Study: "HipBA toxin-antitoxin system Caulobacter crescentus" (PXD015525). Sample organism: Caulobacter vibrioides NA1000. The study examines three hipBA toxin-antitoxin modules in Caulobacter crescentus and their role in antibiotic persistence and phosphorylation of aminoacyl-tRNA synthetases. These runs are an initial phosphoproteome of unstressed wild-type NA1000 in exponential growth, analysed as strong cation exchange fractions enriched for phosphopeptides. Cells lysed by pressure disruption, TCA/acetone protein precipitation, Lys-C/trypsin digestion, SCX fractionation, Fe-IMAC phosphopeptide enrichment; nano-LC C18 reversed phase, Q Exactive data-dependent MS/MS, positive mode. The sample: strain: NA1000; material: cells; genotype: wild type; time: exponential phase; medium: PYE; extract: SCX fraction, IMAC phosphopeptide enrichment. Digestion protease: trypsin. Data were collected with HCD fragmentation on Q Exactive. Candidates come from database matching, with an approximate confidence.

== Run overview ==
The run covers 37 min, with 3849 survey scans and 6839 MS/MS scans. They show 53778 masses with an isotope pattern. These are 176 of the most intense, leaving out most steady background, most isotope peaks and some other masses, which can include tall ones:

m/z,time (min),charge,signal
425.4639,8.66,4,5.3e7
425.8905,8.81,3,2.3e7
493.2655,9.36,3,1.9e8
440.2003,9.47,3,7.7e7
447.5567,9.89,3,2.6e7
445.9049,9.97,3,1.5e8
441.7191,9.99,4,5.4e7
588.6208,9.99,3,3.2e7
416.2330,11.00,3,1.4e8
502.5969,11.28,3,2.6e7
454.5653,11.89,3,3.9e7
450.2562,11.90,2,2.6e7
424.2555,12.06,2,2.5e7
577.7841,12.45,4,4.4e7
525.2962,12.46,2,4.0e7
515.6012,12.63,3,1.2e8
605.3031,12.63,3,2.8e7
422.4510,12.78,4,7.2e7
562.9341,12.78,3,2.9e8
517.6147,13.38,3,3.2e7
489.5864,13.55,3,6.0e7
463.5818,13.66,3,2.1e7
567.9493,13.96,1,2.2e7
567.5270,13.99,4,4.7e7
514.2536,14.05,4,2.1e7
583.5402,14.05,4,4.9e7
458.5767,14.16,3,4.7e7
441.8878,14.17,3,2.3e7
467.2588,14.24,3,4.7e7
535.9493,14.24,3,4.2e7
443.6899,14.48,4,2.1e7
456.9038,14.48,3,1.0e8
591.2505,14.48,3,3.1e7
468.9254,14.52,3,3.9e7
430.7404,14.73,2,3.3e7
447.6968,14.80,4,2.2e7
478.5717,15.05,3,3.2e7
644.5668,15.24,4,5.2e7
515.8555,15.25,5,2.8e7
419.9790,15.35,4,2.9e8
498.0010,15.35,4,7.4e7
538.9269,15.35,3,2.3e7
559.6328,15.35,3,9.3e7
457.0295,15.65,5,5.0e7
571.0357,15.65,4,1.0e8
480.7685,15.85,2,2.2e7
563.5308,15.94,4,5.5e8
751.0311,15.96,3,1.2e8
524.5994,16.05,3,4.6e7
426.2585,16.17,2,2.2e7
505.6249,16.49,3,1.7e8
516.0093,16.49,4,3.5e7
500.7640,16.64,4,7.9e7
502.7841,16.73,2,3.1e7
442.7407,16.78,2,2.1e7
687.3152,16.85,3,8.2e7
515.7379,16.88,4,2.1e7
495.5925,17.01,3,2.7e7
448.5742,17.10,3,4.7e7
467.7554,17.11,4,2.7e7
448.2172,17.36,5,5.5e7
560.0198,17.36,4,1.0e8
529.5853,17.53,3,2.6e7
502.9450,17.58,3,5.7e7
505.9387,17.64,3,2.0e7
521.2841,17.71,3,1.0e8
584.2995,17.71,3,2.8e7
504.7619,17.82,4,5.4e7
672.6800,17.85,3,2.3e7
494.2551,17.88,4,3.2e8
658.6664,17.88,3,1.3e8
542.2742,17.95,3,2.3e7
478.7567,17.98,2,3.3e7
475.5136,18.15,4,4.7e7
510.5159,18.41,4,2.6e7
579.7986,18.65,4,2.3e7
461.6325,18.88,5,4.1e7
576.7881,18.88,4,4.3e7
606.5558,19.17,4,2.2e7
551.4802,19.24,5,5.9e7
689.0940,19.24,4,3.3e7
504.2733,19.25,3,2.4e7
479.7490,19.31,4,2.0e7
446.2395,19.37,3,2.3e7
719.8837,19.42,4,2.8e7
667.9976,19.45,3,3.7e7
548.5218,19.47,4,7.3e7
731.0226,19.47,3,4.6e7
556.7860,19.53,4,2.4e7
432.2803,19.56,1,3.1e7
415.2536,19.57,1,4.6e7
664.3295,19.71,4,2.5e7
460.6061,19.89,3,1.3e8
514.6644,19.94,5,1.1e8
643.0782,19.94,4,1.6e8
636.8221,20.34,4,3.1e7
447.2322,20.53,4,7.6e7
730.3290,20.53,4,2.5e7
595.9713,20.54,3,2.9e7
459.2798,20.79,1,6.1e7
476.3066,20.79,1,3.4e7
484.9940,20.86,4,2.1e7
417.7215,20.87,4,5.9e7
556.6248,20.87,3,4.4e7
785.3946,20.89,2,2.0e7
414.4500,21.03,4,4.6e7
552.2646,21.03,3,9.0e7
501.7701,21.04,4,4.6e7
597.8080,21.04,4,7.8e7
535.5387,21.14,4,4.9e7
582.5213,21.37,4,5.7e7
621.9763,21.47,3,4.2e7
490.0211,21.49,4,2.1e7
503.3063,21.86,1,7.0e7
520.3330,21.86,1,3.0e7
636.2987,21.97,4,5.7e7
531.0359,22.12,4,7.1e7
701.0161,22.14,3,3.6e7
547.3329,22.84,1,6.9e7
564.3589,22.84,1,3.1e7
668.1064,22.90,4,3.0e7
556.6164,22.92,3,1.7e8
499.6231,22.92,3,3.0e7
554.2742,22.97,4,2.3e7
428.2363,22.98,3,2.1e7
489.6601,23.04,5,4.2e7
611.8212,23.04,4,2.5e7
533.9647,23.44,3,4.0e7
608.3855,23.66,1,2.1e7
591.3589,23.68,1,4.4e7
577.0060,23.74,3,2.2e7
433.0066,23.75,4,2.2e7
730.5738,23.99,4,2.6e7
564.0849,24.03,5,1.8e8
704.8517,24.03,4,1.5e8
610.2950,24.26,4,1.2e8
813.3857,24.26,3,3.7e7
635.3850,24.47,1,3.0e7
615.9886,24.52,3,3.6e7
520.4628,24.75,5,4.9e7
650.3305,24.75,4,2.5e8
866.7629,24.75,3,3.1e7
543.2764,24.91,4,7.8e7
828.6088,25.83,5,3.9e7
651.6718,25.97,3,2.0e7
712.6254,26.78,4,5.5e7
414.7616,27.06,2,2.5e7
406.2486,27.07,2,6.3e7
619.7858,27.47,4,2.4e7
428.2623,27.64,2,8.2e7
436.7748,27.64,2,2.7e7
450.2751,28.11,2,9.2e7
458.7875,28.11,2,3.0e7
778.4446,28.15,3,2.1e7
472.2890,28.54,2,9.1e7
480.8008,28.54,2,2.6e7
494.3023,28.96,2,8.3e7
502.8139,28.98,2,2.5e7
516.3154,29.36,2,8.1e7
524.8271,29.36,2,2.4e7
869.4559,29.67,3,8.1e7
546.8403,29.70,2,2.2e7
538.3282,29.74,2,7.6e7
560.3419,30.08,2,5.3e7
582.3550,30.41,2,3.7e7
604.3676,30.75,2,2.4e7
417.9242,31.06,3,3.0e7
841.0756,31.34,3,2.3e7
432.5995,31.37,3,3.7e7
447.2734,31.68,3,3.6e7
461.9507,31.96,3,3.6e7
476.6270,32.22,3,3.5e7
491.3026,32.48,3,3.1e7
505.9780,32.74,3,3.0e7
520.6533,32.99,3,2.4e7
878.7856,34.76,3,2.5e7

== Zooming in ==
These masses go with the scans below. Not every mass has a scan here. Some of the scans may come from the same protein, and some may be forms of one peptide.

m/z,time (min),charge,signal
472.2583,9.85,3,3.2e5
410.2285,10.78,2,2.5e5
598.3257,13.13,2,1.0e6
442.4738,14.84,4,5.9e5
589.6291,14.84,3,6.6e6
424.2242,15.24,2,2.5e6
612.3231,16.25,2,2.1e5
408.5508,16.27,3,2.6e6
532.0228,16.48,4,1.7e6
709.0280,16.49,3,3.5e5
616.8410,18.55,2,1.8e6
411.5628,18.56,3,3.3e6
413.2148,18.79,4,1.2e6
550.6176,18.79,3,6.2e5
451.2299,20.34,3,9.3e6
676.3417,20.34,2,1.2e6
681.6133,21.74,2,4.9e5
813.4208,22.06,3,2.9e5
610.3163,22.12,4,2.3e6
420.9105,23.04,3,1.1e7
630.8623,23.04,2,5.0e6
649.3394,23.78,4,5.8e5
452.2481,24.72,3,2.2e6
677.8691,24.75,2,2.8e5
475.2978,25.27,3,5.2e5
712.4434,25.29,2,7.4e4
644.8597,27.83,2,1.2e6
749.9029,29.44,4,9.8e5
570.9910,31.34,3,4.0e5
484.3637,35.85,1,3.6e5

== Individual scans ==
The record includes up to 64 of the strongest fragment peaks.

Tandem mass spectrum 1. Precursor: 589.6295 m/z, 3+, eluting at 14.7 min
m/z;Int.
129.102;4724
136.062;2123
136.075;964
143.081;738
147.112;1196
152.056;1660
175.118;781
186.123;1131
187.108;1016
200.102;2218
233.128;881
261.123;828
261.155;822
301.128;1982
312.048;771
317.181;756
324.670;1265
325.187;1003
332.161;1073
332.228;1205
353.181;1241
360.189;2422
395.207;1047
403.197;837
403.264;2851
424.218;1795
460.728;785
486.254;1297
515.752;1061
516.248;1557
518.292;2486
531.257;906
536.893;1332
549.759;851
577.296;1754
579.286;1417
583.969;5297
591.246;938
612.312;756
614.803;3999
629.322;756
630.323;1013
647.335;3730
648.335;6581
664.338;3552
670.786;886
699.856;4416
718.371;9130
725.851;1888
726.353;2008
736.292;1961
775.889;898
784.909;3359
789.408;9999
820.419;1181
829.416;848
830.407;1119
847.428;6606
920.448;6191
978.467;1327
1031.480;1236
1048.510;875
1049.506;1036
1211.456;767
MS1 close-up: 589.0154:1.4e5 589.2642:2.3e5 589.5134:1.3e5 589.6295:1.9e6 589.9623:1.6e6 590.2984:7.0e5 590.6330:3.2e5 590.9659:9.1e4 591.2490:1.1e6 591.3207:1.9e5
What each peak is:
ion	m/z
y1	147.112
y3	332.228
y4	403.264
y5	518.292
y6	647.335
y7	718.371
y8	789.408
y8++	395.207
y9	920.448
y9++	460.728
y10	1048.510
y14++	725.851
b3	317.181
b5	577.296
b6	648.335
b6++	324.670
b7++	360.189
b8	847.428
b8++	424.218
b9	978.467
b10	1049.506
y1-H2O	129.102
y6-H2O	629.322
y10-H2O++	515.752
b6-H2O	630.323
b8-H2O	829.416
b8-NH3	830.407
b10-H2O++	516.248
int AA	143.081
int GK	186.123
int AQ	200.102
int PY-CO	233.128
int PY	261.123
int PYA	332.161
int PYAA	403.197
int PYAAQ	531.257
immonium Y	136.075
y14++ 13C	726.353
Proposed sequence: KSTPYAAQMAAEDAGKK
Est. probability: 0.99
Protein: Small ribosomal subunit protein uS11 (rpsK, B8H4F7)

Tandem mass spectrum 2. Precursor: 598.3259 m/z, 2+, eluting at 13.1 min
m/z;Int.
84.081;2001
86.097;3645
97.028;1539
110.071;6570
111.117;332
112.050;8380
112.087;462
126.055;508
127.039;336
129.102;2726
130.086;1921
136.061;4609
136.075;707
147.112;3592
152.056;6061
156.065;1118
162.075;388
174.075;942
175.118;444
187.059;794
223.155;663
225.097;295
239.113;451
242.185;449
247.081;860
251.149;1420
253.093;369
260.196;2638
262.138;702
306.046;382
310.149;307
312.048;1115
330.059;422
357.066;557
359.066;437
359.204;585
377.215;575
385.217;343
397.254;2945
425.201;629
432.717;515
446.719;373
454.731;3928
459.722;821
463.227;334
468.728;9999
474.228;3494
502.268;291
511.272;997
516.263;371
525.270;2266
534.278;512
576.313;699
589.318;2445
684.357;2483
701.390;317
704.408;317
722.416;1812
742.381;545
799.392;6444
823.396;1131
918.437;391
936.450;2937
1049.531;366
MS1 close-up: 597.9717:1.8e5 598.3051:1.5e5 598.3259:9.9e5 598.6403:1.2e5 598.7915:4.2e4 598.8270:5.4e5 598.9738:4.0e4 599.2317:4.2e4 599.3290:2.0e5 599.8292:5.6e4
What each peak is:
ion	m/z
y1	147.112
y2	260.196
y3	397.254
y6	722.416
b3	359.204
b4	474.228
b7	799.392
b8	936.450
b8++	468.728
b9	1049.531
b9++	525.270
y1-H2O	129.102
y1-NH3	130.086
y2-H2O	242.185
y6-H2O	704.408
b8-H2O	918.437
b8-H2O++	459.722
b9-H2O++	516.263
parent-H2O++	589.318
int HI-CO	223.155
int DH-CO	225.097
int HI	251.149
int DH	253.093
int PIDH	463.227
int PIDHI	576.313
immonium K-NH3	84.081
immonium L/I	86.097
immonium H	110.071
immonium R-NH3	112.087
Proposed sequence: TTRDPIDHIK
Est. probability: 0.99
Protein: Pyruvate dehydrogenase E1 component subunit alpha (pdhA, A0A0H3C8U6)

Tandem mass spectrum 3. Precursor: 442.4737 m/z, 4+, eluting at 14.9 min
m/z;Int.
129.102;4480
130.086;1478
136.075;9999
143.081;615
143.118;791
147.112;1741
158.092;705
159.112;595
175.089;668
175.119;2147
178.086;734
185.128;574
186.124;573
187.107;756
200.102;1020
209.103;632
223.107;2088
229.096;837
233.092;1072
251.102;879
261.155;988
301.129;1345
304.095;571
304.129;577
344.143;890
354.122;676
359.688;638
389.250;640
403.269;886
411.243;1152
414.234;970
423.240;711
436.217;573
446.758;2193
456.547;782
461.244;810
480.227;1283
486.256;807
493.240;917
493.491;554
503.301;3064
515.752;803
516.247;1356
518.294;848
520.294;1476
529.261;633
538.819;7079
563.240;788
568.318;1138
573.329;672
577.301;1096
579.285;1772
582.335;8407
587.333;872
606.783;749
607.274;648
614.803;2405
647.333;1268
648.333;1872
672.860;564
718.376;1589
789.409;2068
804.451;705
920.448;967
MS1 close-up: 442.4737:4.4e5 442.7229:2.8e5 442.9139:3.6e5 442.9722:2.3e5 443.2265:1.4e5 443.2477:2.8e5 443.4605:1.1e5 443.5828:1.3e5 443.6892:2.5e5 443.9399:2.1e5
Same neutral mass as scan 1, in a different charge state and at about the same time. Shared peaks include that scan's b6, y1, y4, y5, y6, y7, y8 and y9.
What each peak is:
ion	m/z
y1	147.112
y4	403.269
y5	518.294
y6	647.333
y7	718.376
y7++	359.688
y8	789.409
y9	920.448
b4	414.234
b5	577.301
b6	648.333
y1-H2O	129.102
y1-NH3	130.086
y10-H2O++	515.752
b10-H2O++	516.247
immonium Y	136.075
Proposed sequence: KSTPYAAQMAAEDAGKK
Est. probability: 0.99
Protein: Small ribosomal subunit protein uS11 (rpsK, B8H4F7)

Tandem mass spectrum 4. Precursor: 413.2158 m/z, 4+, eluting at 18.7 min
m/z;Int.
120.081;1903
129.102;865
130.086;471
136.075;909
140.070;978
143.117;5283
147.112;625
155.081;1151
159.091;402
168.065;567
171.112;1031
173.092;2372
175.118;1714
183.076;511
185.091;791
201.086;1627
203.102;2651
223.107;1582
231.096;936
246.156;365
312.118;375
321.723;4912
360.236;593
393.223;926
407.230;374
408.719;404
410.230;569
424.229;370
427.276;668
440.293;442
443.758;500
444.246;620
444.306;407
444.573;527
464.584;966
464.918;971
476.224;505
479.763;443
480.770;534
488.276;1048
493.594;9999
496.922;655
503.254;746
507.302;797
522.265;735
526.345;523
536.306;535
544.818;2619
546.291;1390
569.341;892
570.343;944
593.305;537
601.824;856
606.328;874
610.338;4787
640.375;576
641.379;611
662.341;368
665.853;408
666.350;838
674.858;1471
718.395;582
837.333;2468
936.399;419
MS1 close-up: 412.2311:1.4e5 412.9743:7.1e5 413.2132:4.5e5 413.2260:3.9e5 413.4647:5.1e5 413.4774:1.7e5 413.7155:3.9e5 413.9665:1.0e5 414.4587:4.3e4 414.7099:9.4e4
What each peak is:
ion	m/z
y1	147.112
y3	360.236
y4	507.302
y6	718.395
y7++	410.230
y8++	488.276
y9++	544.818
y10++	610.338
y10+++	407.230
y11++	674.858
b2	231.096
y1-H2O	129.102
y1-NH3	130.086
y8-NH3++	479.763
y9-NH3++	536.306
y10-NH3++	601.824
y11-H2O++	665.853
y11-NH3++	666.350
a2	203.102
immonium F	120.081
Proposed sequence: TEAEMLRTPNFGRK
Est. probability: 0.99
Protein: DNA-directed RNA polymerase subunit alpha (rpoA, B8H4F8)

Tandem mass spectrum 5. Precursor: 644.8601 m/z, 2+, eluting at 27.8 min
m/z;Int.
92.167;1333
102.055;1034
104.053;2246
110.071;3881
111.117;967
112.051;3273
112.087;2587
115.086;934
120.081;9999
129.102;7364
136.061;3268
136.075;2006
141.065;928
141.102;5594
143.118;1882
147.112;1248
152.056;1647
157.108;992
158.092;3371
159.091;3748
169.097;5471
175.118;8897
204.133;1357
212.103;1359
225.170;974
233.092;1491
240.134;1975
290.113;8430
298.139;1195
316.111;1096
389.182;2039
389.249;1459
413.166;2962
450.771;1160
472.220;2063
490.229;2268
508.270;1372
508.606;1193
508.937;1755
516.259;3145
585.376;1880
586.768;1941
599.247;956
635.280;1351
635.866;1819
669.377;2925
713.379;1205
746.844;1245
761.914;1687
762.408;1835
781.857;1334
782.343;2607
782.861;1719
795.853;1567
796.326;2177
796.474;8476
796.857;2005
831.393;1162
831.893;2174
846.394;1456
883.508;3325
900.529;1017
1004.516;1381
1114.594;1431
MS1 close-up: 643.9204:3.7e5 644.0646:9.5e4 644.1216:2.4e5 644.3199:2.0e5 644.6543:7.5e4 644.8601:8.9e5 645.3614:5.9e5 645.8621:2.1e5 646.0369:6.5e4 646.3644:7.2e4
What each peak is:
ion	m/z
y1	175.118
y8	900.529
y8++	450.771
b2	233.092
b3	290.113
b4	389.182
b5	490.229
b11	1114.594
y1-H2O	157.108
y1-NH3	158.092
y6-NH3	669.377
y8-NH3	883.508
b5-H2O	472.220
immonium R-NH3	112.087
immonium F	120.081
Proposed sequence: [+27.9949]-GFGVTLGNALRR
Est. probability: 0.40
Protein: DNA-directed RNA polymerase subunit alpha (rpoA, B8H4F8), if the peptide is right

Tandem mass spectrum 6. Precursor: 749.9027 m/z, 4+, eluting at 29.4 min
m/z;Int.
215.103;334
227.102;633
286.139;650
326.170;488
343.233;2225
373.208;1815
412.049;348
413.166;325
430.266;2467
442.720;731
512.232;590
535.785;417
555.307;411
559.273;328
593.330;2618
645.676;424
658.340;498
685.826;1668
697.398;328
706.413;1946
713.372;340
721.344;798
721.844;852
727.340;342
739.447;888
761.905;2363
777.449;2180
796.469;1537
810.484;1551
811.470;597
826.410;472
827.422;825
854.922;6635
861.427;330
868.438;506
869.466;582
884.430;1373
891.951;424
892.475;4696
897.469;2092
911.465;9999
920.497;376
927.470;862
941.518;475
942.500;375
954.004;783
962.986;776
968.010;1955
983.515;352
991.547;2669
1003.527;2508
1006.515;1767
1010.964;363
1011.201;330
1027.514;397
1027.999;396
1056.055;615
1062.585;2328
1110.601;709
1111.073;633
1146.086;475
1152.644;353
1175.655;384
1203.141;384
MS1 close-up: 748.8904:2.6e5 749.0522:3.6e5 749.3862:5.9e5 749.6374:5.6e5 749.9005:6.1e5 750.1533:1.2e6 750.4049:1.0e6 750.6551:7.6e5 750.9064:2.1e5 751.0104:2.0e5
What each peak is:
ion	m/z
y3	343.233
y4	430.266
y5	593.330
y6	706.413
y7	777.449
y8	892.475
y9	991.547
y10	1062.585
y11	1175.655
b12++	685.826
b13++	721.344
b15++	826.410
b16++	854.922
b17++	911.465
b18++	968.010
b18+++	645.676
b19++	1003.527
b22++	1146.086
y21-H2O++	1110.601
int VD	215.103
int PE	227.102
int AVD	286.139
int PEDA	413.166
b13++ 13C	721.844
Proposed sequence: GYVPADRNRPEDAPIGLIAVDALYSPVK
Est. probability: 0.90
Protein: DNA-directed RNA polymerase subunit alpha (rpoA, B8H4F8)
Probable co-eluting peptide: LGRLDAIAMEAAEQTGRLDVPEVADPEK, 4+, precursor 749.39. Ions: y3 373.208, y5 559.273, y6 658.340, b7 739.447, b8 810.484, y8 884.430, b9 941.518

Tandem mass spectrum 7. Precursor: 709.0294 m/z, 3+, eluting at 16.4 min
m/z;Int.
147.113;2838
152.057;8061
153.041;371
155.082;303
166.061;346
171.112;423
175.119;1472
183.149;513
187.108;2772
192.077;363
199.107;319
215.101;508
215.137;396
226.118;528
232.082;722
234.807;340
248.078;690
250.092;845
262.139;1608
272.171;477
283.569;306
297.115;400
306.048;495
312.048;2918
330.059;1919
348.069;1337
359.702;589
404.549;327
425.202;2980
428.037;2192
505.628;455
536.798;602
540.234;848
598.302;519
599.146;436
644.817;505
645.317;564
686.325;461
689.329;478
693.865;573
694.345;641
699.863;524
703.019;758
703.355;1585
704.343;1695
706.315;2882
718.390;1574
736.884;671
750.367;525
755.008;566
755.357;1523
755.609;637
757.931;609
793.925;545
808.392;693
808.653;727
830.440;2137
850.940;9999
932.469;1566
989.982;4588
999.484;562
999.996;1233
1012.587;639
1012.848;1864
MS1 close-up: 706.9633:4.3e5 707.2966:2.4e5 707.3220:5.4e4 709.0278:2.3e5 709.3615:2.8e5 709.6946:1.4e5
What each peak is:
ion	m/z
y1	147.113
y2	262.139
y3	425.202
y4	540.234
y12++	704.343
b2	171.112
b6	718.390
b6++	359.702
b9++	536.798
b13++	736.884
b15++	850.940
b16++	932.469
b17++	989.982
parent-H2O+++	703.019
parent-NH3+++	703.355
Proposed sequence: VAYRVEPTRQGQSLDYDK
Est. probability: 0.90
Protein: DNA-directed RNA polymerase subunit alpha (rpoA, B8H4F8)

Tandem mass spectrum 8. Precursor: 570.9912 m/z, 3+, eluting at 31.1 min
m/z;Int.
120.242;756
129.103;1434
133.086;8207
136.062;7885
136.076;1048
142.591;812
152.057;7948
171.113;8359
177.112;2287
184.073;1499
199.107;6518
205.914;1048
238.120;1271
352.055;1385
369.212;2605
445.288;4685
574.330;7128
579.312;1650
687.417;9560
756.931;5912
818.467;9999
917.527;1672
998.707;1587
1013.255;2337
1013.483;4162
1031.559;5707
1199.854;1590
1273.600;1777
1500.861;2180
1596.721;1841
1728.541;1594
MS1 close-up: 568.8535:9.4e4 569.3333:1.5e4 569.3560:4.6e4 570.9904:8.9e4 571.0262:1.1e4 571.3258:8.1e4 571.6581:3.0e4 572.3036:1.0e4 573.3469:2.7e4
What each peak is:
ion	m/z
y4	445.288
y5	574.330
y6	687.417
y8	917.527
y9	1031.559
y14++	756.931
b2	199.107
y1-H2O	129.103
a2	171.113
int PSAL	369.212
Proposed sequence: PTPSALLNVMIEAARK
Est. probability: 0.90
Protein: Inositol-1-monophosphatase (CCNA_03378, A0A0H3CD45)

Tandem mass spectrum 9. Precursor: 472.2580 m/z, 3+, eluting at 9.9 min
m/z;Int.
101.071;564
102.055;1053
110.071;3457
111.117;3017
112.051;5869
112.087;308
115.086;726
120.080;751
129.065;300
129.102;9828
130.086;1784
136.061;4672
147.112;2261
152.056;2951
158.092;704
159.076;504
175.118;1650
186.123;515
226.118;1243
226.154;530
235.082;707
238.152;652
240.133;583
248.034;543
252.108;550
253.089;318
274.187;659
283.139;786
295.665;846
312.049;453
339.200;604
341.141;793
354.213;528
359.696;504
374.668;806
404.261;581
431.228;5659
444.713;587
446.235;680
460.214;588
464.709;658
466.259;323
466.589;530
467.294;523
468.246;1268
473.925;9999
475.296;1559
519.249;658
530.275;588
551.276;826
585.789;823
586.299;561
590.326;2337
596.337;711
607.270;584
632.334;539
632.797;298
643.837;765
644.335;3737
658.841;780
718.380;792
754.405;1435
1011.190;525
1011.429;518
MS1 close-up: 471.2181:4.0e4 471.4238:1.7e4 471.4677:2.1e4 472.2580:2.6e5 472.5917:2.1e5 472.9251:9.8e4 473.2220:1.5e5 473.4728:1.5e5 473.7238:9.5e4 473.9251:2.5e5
What each peak is:
ion	m/z
y1	147.112
y3	404.261
y4	475.296
y4++	238.152
y5	590.326
y5++	295.665
y7	718.380
y7++	359.696
y12++	643.837
b2	226.154
b3	354.213
b4	467.294
b5	596.337
b7	754.405
y1-H2O	129.102
y1-NH3	130.086
y6-NH3	644.335
y11-H2O++	586.299
parent-H2O+++	466.259
int PQI	339.200
int PQIE	468.246
immonium Q	101.071
immonium E	102.055
immonium R-NH3	112.087
parent-H2O+++ 13C	466.589
Proposed sequence: KPQIETGADATRK
Est. probability: 0.99
Protein: DNA-directed RNA polymerase subunit alpha (rpoA, B8H4F8)

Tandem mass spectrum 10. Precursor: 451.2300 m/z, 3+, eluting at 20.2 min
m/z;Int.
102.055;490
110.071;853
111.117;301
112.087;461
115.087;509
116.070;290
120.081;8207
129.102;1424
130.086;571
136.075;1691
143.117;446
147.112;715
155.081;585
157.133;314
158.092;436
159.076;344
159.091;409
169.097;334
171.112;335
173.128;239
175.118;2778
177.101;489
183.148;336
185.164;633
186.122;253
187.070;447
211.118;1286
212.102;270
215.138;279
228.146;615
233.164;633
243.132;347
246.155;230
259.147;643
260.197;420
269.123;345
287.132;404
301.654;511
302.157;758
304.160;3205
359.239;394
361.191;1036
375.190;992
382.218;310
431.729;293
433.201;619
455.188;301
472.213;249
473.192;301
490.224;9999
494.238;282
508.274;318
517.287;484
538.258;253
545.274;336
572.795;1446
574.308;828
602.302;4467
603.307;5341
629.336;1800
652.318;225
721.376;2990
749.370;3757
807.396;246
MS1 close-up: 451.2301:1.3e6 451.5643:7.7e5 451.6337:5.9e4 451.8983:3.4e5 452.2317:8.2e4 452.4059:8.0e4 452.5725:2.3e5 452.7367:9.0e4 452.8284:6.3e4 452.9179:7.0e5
What each peak is:
ion	m/z
y1	175.118
y2	304.160
y3	433.201
y4	490.224
y5	603.307
y5++	302.157
y7	807.396
b2	228.146
b4	382.218
b6	602.302
b6++	301.654
b7	749.370
b7++	375.190
b8++	431.729
y1-NH3	158.092
y2-NH3	287.132
y4-H2O	472.213
y4-NH3	473.192
b2-NH3	211.118
a6	574.308
a7	721.376
int LG-CO	143.117
int PG	155.081
int GE-CO	159.076
int LG	171.112
int GE	187.070
immonium E	102.055
immonium R-NH3	112.087
immonium F	120.081
immonium Y	136.075
Proposed sequence: ARPGYGFLGEER
Est. probability: 0.99
Protein: Inositol-1-monophosphatase (CCNA_03378, A0A0H3CD45)

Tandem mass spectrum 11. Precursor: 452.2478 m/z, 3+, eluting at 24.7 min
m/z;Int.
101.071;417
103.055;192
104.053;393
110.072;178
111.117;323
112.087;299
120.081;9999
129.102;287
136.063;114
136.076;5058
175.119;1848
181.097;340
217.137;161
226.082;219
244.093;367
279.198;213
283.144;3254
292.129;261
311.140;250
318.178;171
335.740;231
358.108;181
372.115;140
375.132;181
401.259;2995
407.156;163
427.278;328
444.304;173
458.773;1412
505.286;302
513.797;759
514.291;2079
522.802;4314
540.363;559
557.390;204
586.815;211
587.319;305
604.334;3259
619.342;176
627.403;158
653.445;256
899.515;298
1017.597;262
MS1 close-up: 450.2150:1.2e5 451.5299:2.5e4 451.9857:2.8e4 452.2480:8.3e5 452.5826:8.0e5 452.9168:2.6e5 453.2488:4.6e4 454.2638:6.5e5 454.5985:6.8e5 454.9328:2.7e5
What each peak is:
ion	m/z
y1	175.119
y3	444.304
y4	557.390
y4++	279.198
y5++	335.740
y6++	401.259
y7++	458.773
y8++	522.802
y9++	604.334
b2	311.140
y3-NH3	427.278
y4-NH3	540.363
y5-NH3	653.445
y7-NH3	899.515
y8-H2O++	513.797
y8-NH3++	514.291
a2	283.144
int QD	244.093
int YQ	292.129
int QDM	375.132
int YQD	407.156
immonium Q	101.071
immonium M	104.053
immonium R-NH3	112.087
immonium F	120.081
immonium Y	136.076
Proposed sequence: FYQDMLLIRR
Est. probability: 0.99
Protein: Pyruvate dehydrogenase E1 component subunit alpha (pdhA, A0A0H3C8U6)

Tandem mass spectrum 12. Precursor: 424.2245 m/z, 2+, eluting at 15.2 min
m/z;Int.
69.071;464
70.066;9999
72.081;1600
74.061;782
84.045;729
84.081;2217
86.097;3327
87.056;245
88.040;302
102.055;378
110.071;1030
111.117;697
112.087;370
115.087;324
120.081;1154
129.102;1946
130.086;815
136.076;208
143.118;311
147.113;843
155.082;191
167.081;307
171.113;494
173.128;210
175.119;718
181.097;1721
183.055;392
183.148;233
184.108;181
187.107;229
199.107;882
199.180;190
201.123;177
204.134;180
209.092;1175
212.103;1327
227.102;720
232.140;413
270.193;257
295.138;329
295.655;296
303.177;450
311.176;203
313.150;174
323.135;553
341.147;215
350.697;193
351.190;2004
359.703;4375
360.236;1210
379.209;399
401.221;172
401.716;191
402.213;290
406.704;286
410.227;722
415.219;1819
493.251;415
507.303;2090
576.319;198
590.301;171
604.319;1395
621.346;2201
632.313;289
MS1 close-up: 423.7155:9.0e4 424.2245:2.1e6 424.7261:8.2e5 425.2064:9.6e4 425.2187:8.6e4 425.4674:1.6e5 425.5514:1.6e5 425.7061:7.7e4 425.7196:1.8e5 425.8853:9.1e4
Against scan 4, the neutral mass is about 802.40 Da lighter. Recurring here: scan 4's y1, y3 and y4.
What each peak is:
ion	m/z
y1	147.113
y3	360.236
y4	507.303
y5	621.346
y5++	311.176
y6++	359.703
b2	227.102
b3	341.147
y1-H2O	129.102
y1-NH3	130.086
y5-NH3	604.319
y6-NH3++	351.190
b2-H2O	209.092
b3-H2O	323.135
a1	102.055
a2	199.107
a3	313.150
parent-H2O++	415.219
int PN-CO	184.108
int PN	212.103
immonium P	70.066
immonium T	74.061
immonium K-NH3	84.081
immonium N	87.056
immonium R-NH3	112.087
immonium F	120.081
Proposed sequence: [+27.9949]-TPNFGRK
Est. probability: 0.90
Protein: DNA-directed RNA polymerase subunit alpha (rpoA, B8H4F8)

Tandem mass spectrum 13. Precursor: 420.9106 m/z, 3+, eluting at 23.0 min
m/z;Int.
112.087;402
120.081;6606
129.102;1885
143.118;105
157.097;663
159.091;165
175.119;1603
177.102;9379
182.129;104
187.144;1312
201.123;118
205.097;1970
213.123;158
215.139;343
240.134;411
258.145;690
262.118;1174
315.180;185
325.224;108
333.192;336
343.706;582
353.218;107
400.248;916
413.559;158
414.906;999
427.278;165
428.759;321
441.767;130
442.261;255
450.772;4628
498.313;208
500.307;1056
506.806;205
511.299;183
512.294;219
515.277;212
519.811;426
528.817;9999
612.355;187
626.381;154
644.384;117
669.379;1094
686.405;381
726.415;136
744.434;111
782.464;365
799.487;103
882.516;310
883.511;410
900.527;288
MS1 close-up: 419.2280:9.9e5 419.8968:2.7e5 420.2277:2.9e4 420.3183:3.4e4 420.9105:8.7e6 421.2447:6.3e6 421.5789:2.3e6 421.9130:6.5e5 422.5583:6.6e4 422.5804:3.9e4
What each peak is:
ion	m/z
y1	175.119
y6	686.405
y6++	343.706
y7	799.487
y7++	400.248
y8++	450.772
y9++	500.307
y10++	528.817
b2	205.097
b3	262.118
y3-NH3	427.278
y4-NH3	498.313
y5-NH3	612.355
y6-NH3	669.379
y7-NH3	782.464
y8-NH3	883.511
y8-H2O++	441.767
y8-NH3++	442.261
y10-H2O++	519.811
a2	177.102
parent-H2O+++	414.906
int GV-CO	129.102
int GV	157.097
int TL-CO	187.144
int VT	201.123
int TL	215.139
int GVT-H2O	240.134
int GVT	258.145
immonium R-NH3	112.087
immonium F	120.081
Proposed sequence: GFGVTLGNALRR
Est. probability: 0.99
Protein: DNA-directed RNA polymerase subunit alpha (rpoA, B8H4F8)

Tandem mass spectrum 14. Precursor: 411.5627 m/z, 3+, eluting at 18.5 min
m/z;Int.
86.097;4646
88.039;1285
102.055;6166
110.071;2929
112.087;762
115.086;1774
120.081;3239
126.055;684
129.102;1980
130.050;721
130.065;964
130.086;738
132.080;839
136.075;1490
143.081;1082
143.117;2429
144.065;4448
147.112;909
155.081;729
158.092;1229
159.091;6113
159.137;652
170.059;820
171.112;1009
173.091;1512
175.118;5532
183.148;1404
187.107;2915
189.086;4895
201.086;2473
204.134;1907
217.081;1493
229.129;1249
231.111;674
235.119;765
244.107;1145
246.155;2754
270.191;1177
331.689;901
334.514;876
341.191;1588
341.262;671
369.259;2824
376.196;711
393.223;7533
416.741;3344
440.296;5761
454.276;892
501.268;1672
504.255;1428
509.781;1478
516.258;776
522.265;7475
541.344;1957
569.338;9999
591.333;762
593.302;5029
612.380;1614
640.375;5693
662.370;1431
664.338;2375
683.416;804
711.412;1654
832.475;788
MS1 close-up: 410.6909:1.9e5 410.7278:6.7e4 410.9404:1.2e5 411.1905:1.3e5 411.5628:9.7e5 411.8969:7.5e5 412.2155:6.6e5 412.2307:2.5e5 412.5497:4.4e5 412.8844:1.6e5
What each peak is:
ion	m/z
y1	175.118
y2	246.155
y3	393.223
y4	522.265
y5	593.302
y6	664.338
b2	270.191
b3	369.259
b4	440.296
b5	569.338
b6	640.375
b7	711.412
y1-NH3	158.092
y2-NH3	229.129
y3-NH3	376.196
y4-H2O	504.255
a3	341.262
a5	541.344
a6	612.380
a7	683.416
int AA-CO	115.086
int AA	143.081
int VA-CO	143.117
int VA	171.112
int AE-CO	173.091
int AE	201.086
immonium L/I	86.097
immonium E	102.055
immonium R-NH3	112.087
immonium F	120.081
Proposed sequence: RIVAEAAEFAR
Est. probability: 0.99
Protein: Pyruvate dehydrogenase E1 component subunit alpha (pdhA, A0A0H3C8U6)
Probable co-eluting peptide: DTWGIAHIHGK, 3+, precursor 412.22. Ions: y1 147.112, y2 204.134, b2 217.081, y3 341.191, y4 454.276, y5 591.333, y6 662.370, y8 832.475

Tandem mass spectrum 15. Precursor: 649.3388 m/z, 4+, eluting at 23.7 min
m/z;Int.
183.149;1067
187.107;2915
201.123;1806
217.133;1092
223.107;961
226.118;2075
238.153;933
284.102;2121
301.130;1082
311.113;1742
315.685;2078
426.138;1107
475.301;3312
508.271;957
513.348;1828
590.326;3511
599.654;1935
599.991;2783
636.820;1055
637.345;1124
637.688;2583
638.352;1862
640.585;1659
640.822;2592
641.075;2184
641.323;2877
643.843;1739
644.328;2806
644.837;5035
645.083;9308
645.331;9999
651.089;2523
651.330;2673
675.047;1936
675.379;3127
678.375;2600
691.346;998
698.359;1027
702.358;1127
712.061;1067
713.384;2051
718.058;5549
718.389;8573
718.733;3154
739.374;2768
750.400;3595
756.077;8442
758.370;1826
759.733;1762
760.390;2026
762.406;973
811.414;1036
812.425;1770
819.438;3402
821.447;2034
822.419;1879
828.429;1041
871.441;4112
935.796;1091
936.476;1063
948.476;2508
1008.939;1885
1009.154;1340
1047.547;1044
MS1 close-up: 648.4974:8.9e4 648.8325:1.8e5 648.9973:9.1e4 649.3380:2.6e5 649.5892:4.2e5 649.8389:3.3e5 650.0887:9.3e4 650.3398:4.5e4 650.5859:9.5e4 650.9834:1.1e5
What each peak is: nothing assigned
Proposed sequence: no reliable match

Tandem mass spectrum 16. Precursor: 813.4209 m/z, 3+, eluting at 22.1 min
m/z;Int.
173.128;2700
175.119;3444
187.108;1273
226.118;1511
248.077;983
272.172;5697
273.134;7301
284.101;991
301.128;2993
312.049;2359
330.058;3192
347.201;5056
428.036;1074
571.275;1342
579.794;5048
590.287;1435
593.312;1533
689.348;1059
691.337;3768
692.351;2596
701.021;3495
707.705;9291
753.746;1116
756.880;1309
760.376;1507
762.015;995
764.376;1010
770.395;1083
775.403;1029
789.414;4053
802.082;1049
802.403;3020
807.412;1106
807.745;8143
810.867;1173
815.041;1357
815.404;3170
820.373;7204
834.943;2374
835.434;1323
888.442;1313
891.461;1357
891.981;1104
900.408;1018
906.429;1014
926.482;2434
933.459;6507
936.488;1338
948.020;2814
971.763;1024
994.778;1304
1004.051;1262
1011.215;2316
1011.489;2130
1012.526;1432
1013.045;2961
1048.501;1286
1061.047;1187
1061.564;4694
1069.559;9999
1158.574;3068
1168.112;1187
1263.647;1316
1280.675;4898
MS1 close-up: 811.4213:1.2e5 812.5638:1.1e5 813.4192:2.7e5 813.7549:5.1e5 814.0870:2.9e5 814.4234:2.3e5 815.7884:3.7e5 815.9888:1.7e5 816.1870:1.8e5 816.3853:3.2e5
What each peak is:
ion	m/z
y1	175.119
y3	347.201
y6	590.287
y7	691.337
y8	820.373
y9	933.459
y11	1158.574
y11++	579.794
y14++	756.880
y15++	834.943
y17++	948.020
y18++	1012.526
y19++	1069.559
y20+++	775.403
b2	301.128
b6	770.395
b7	926.482
b10	1280.675
y11-NH3++	571.275
y19-NH3++	1061.047
b2-NH3	284.101
b10-NH3	1263.647
a2	273.134
parent-H2O+++	807.412
parent-NH3+++	807.745
int PQ	226.118
Proposed sequence: NWNELIRPEKPQIETGADATR
Est. probability: 0.99
Protein: DNA-directed RNA polymerase subunit alpha (rpoA, B8H4F8)

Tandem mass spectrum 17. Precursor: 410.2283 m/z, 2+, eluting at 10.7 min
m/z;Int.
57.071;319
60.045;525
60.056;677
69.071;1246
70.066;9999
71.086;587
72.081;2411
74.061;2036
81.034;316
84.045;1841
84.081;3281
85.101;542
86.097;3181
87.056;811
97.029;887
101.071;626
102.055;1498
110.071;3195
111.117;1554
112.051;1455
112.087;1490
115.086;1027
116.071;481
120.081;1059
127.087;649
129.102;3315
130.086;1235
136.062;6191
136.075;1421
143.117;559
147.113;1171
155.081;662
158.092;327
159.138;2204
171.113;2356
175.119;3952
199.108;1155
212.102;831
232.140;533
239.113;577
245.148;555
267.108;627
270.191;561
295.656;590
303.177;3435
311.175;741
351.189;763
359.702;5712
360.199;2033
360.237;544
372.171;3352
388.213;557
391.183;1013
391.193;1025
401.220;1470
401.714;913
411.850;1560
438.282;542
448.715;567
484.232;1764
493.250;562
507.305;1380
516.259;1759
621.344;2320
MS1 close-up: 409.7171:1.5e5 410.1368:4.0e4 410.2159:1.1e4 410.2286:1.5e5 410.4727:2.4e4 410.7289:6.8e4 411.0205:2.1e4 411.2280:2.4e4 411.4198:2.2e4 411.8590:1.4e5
Compared with scan 12, this peptide measures about 27.99 Da lighter. Shared peaks include scan 12's y1, y3, y4, y5, y5++ and y6++. Moved by the same mass: scan 12's b2 to 199.108.
What each peak is:
ion	m/z
y1	147.113
y3	360.237
y4	507.305
y5	621.344
y5++	311.175
y6++	359.702
b2	199.108
y1-H2O	129.102
y1-NH3	130.086
y6-NH3++	351.189
a1	74.061
a2	171.113
parent-H2O++	401.220
parent-NH3++	401.714
immonium P	70.066
immonium K-NH3	84.081
immonium N	87.056
immonium R-NH3	112.087
immonium F	120.081
Proposed sequence: TPNFGRK
Est. probability: 0.98
Protein: DNA-directed RNA polymerase subunit alpha (rpoA, B8H4F8)

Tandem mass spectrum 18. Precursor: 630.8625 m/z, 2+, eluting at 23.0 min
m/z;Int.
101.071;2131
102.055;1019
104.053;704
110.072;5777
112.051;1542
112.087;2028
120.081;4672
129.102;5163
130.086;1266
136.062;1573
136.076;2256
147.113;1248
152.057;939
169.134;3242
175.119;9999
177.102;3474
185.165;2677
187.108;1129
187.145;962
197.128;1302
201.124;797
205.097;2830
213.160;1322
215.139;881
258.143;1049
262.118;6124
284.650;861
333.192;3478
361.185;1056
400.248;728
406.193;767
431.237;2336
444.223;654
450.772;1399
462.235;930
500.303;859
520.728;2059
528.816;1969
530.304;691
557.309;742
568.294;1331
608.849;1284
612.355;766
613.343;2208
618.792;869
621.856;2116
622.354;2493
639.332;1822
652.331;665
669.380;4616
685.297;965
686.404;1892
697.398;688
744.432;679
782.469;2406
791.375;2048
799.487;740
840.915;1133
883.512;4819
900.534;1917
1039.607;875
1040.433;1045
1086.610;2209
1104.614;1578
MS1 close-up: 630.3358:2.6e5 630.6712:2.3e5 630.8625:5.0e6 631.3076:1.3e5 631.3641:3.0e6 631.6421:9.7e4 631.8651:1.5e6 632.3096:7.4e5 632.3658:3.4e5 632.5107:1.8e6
The same neutral mass as scan 13, at another charge and at about the same time. Shared peaks include scan 13's b3, y1, y6, y7, y7++, y8++, y9++ and y10++.
What each peak is:
ion	m/z
y1	175.119
y6	686.404
y7	799.487
y7++	400.248
y8	900.534
y8++	450.772
y9++	500.303
y10++	528.816
b2	205.097
b3	262.118
b4	361.185
b5	462.235
b11	1086.610
y5-NH3	612.355
y6-NH3	669.380
y7-NH3	782.469
y8-NH3	883.512
y10-NH3	1039.607
b5-H2O	444.223
b6-H2O	557.309
a2	177.102
a4	333.192
parent-H2O++	621.856
parent-NH3++	622.354
int TL-CO	187.145
int TL-H2O	197.128
int VT	201.124
int TL	215.139
int GVT	258.143
immonium R-NH3	112.087
immonium F	120.081
Proposed sequence: GFGVTLGNALRR
Est. probability: 0.99
Protein: DNA-directed RNA polymerase subunit alpha (rpoA, B8H4F8)

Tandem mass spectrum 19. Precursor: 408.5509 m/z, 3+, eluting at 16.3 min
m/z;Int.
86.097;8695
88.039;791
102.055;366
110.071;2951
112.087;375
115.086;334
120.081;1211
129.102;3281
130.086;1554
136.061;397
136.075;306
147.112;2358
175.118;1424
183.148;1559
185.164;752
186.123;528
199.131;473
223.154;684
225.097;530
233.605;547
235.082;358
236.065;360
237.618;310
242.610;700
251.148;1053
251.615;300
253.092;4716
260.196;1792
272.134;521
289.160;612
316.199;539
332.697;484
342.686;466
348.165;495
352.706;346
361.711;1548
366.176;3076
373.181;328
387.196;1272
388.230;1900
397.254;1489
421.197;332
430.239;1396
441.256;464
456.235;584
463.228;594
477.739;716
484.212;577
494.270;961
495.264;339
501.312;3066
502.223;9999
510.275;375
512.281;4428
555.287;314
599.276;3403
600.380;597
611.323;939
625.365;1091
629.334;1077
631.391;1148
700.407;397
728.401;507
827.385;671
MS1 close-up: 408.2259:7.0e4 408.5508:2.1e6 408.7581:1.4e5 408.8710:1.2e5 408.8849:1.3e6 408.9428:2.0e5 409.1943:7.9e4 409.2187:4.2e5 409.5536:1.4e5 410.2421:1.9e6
Relative to scan 2, this peptide measures about 27.99 Da heavier. Recurring here: that scan's y1, y2 and y3. Shifted by that mass: scan 2's b3 to 387.196, b4 to 502.223, b7 to 827.385.
What each peak is:
ion	m/z
y1	147.112
y2	260.196
y3	397.254
y3++	199.131
y4	512.281
y5	625.365
y6++	361.711
b3	387.196
b4	502.223
b4++	251.615
b5	599.276
b7	827.385
y1-H2O	129.102
y1-NH3	130.086
y4-H2O	494.270
y6-H2O++	352.706
b4-H2O	484.212
b4-H2O++	242.610
a1	102.055
int HI-CO	223.154
int DH-CO	225.097
int HI	251.148
int DH	253.092
int RD	272.134
int IDH	366.176
int TRD	373.181
int PIDH	463.228
immonium L/I	86.097
immonium D	88.039
immonium H	110.071
immonium R-NH3	112.087
Proposed sequence: [+27.9949]-TTRDPIDHIK
Est. probability: 0.85
Protein: Pyruvate dehydrogenase E1 component subunit alpha (pdhA, A0A0H3C8U6)

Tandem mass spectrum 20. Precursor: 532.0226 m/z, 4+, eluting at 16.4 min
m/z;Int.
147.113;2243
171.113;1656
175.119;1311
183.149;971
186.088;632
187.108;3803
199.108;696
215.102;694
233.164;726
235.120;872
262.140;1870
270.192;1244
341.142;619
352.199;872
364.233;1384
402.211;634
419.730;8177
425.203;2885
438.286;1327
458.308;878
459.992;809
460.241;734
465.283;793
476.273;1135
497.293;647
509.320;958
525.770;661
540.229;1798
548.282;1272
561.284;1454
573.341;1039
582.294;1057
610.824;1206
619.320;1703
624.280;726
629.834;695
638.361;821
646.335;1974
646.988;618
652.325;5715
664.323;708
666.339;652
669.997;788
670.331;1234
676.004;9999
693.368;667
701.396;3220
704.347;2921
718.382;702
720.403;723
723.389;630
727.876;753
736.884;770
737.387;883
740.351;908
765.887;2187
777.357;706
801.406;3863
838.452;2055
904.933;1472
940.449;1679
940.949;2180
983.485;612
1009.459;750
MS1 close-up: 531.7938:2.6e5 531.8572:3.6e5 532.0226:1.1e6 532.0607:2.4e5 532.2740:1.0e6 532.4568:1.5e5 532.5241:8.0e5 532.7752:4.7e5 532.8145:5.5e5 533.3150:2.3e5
Same neutral mass as scan 7, at another charge and at about the same time. Shared peaks include scan 7's b2, b6, b13++, y1, y2, y3, y4 and y12++.
What each peak is:
ion	m/z
y1	147.113
y2	262.140
y3	425.203
y4	540.229
y6	740.351
y12++	704.347
y16+++	652.325
y17+++	676.004
b2	171.113
b6	718.382
b12++	693.368
b13++	736.884
b13-H2O++	727.876
int YRVE	548.282
b13++ 13C	737.387
Proposed sequence: VAYRVEPTRQGQSLDYDK
Est. probability: 0.99
Protein: DNA-directed RNA polymerase subunit alpha (rpoA, B8H4F8)
Probable co-eluting peptide: LLHQDLAVR, 2+, precursor 532.81. Ions: y1 175.119, b3 364.233, y4 458.308, y6 701.396, b6 720.403, y7 838.452

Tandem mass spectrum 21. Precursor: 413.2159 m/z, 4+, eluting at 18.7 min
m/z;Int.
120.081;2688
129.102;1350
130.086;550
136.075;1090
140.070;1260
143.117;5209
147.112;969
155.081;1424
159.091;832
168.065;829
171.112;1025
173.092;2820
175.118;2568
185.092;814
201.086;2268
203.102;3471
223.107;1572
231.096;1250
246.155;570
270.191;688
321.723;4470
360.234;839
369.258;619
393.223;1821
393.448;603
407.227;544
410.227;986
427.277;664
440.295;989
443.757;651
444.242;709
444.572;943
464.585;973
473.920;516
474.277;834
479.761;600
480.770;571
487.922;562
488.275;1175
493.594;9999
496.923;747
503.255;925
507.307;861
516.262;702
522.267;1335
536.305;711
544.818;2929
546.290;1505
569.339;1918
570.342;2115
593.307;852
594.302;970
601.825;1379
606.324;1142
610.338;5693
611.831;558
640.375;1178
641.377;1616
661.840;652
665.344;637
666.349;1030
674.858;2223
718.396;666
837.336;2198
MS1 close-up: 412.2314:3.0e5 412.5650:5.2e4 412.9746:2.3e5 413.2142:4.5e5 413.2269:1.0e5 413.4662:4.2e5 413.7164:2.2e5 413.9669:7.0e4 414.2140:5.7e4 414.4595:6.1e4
Same precursor as scan 4 and at about the same time. Shared peaks include scan 4's y4, y6, y7++, y8++, y9++, y10++, y10+++ and y11++.
What each peak is:
ion	m/z
y1	147.112
y3	360.234
y4	507.307
y6	718.396
y7++	410.227
y8++	488.275
y9++	544.818
y10++	610.338
y10+++	407.227
y11++	674.858
y12+++	473.920
b2	231.096
y1-H2O	129.102
y1-NH3	130.086
y8-NH3++	479.761
y9-NH3++	536.305
y10-NH3++	601.825
y11-NH3++	666.349
a2	203.102
immonium F	120.081
Proposed sequence: TEAEMLRTPNFGRK
Est. probability: 0.99
Protein: DNA-directed RNA polymerase subunit alpha (rpoA, B8H4F8)

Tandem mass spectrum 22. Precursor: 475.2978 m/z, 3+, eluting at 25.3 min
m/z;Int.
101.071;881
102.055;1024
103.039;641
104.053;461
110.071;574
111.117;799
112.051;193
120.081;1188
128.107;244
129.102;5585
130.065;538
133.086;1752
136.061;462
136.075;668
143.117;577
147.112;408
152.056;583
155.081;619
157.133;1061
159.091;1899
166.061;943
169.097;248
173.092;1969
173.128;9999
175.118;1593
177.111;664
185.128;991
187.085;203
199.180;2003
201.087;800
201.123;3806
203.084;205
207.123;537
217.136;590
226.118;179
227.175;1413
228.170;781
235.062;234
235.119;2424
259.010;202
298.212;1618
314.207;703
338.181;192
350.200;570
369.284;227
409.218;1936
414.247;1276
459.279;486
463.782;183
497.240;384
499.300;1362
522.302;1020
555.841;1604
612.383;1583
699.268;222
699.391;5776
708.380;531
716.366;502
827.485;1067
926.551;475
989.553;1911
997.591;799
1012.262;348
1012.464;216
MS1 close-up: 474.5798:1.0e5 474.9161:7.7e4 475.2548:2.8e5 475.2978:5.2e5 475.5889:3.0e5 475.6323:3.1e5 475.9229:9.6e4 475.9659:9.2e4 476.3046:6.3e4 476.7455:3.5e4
What each peak is:
ion	m/z
y1	175.118
y5	699.391
y5++	350.200
y6	827.485
y6++	414.247
y7	926.551
y7++	463.782
y8	997.591
y8++	499.300
y9++	555.841
y10++	612.383
b2	201.123
b3	314.207
a2	173.128
int LA-CO	157.133
int LA	185.128
int LL-CO	199.180
int PQ	226.118
int LL	227.175
int VK	228.170
int LLA	298.212
immonium Q	101.071
immonium W	159.091
Proposed sequence: TVLLAVKPQIWR
Est. probability: 0.99
Protein: Pyrroline-5-carboxylate reductase (proC, A0A0H3C3Y5)

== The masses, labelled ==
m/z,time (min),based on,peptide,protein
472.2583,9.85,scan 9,KPQIETGADATRK,rpoA
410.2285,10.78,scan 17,TPNFGRK,rpoA
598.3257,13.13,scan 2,TTRDPIDHIK,pdhA
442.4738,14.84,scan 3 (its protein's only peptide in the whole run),KSTPYAAQMAAEDAGKK,rpsK (rests on one peptide)
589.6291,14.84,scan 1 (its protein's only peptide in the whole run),KSTPYAAQMAAEDAGKK,rpsK (rests on one peptide)
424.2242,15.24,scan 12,[+27.9949]-TPNFGRK,rpoA
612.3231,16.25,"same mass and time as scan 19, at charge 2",[+27.9949]-TTRDPIDHIK,pdhA
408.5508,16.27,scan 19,[+27.9949]-TTRDPIDHIK,pdhA
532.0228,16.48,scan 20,VAYRVEPTRQGQSLDYDK,rpoA
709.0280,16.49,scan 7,VAYRVEPTRQGQSLDYDK,rpoA
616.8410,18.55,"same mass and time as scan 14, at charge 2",RIVAEAAEFAR,pdhA
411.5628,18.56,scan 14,RIVAEAAEFAR,pdhA
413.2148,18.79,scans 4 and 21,TEAEMLRTPNFGRK,rpoA
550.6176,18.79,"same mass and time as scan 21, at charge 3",TEAEMLRTPNFGRK,rpoA
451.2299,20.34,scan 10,ARPGYGFLGEER,Inositol-1-monophosphatase (A0A0H3CD45)
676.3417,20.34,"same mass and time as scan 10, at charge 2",ARPGYGFLGEER,Inositol-1-monophosphatase (A0A0H3CD45)
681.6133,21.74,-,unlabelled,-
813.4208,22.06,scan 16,NWNELIRPEKPQIETGADATR,rpoA
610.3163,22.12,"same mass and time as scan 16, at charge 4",NWNELIRPEKPQIETGADATR,rpoA
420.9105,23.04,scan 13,GFGVTLGNALRR,rpoA
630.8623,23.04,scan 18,GFGVTLGNALRR,rpoA
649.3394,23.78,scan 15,unlabelled,-
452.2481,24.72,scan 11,FYQDMLLIRR,pdhA
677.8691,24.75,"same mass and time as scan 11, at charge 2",FYQDMLLIRR,pdhA
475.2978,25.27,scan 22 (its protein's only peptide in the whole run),TVLLAVKPQIWR,proC (rests on one peptide)
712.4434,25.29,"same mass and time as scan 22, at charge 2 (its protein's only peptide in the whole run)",TVLLAVKPQIWR,proC (rests on one peptide)
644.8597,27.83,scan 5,[+27.9949]-GFGVTLGNALRR (only a guess),"rpoA, if the peptide is right"
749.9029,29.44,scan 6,GYVPADRNRPEDAPIGLIAVDALYSPVK,rpoA
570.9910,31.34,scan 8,PTPSALLNVMIEAARK,Inositol-1-monophosphatase (A0A0H3CD45)
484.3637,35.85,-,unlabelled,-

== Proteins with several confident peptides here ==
- Scans 2, 11, 14 and 19: 3 peptides of Pyruvate dehydrogenase E1 component subunit alpha (pdhA, A0A0H3C8U6). These scans cover residues 31-40, 282-291 and 313-323 of its 343 residues.
- Scans 4, 6, 7, 9, 12, 13, 16, 17, 18, 20 and 21: 7 peptides of DNA-directed RNA polymerase subunit alpha (rpoA, B8H4F8). These scans cover residues 5-26, 37-48, 153-180, 182-199 and 286-299 of its 338 residues. Scan 5 may belong here too.
- Scans 8 and 10: 2 peptides of Inositol-1-monophosphatase (CCNA_03378, A0A0H3CD45). These scans cover residues 2-17 and 61-72 of its 266 residues.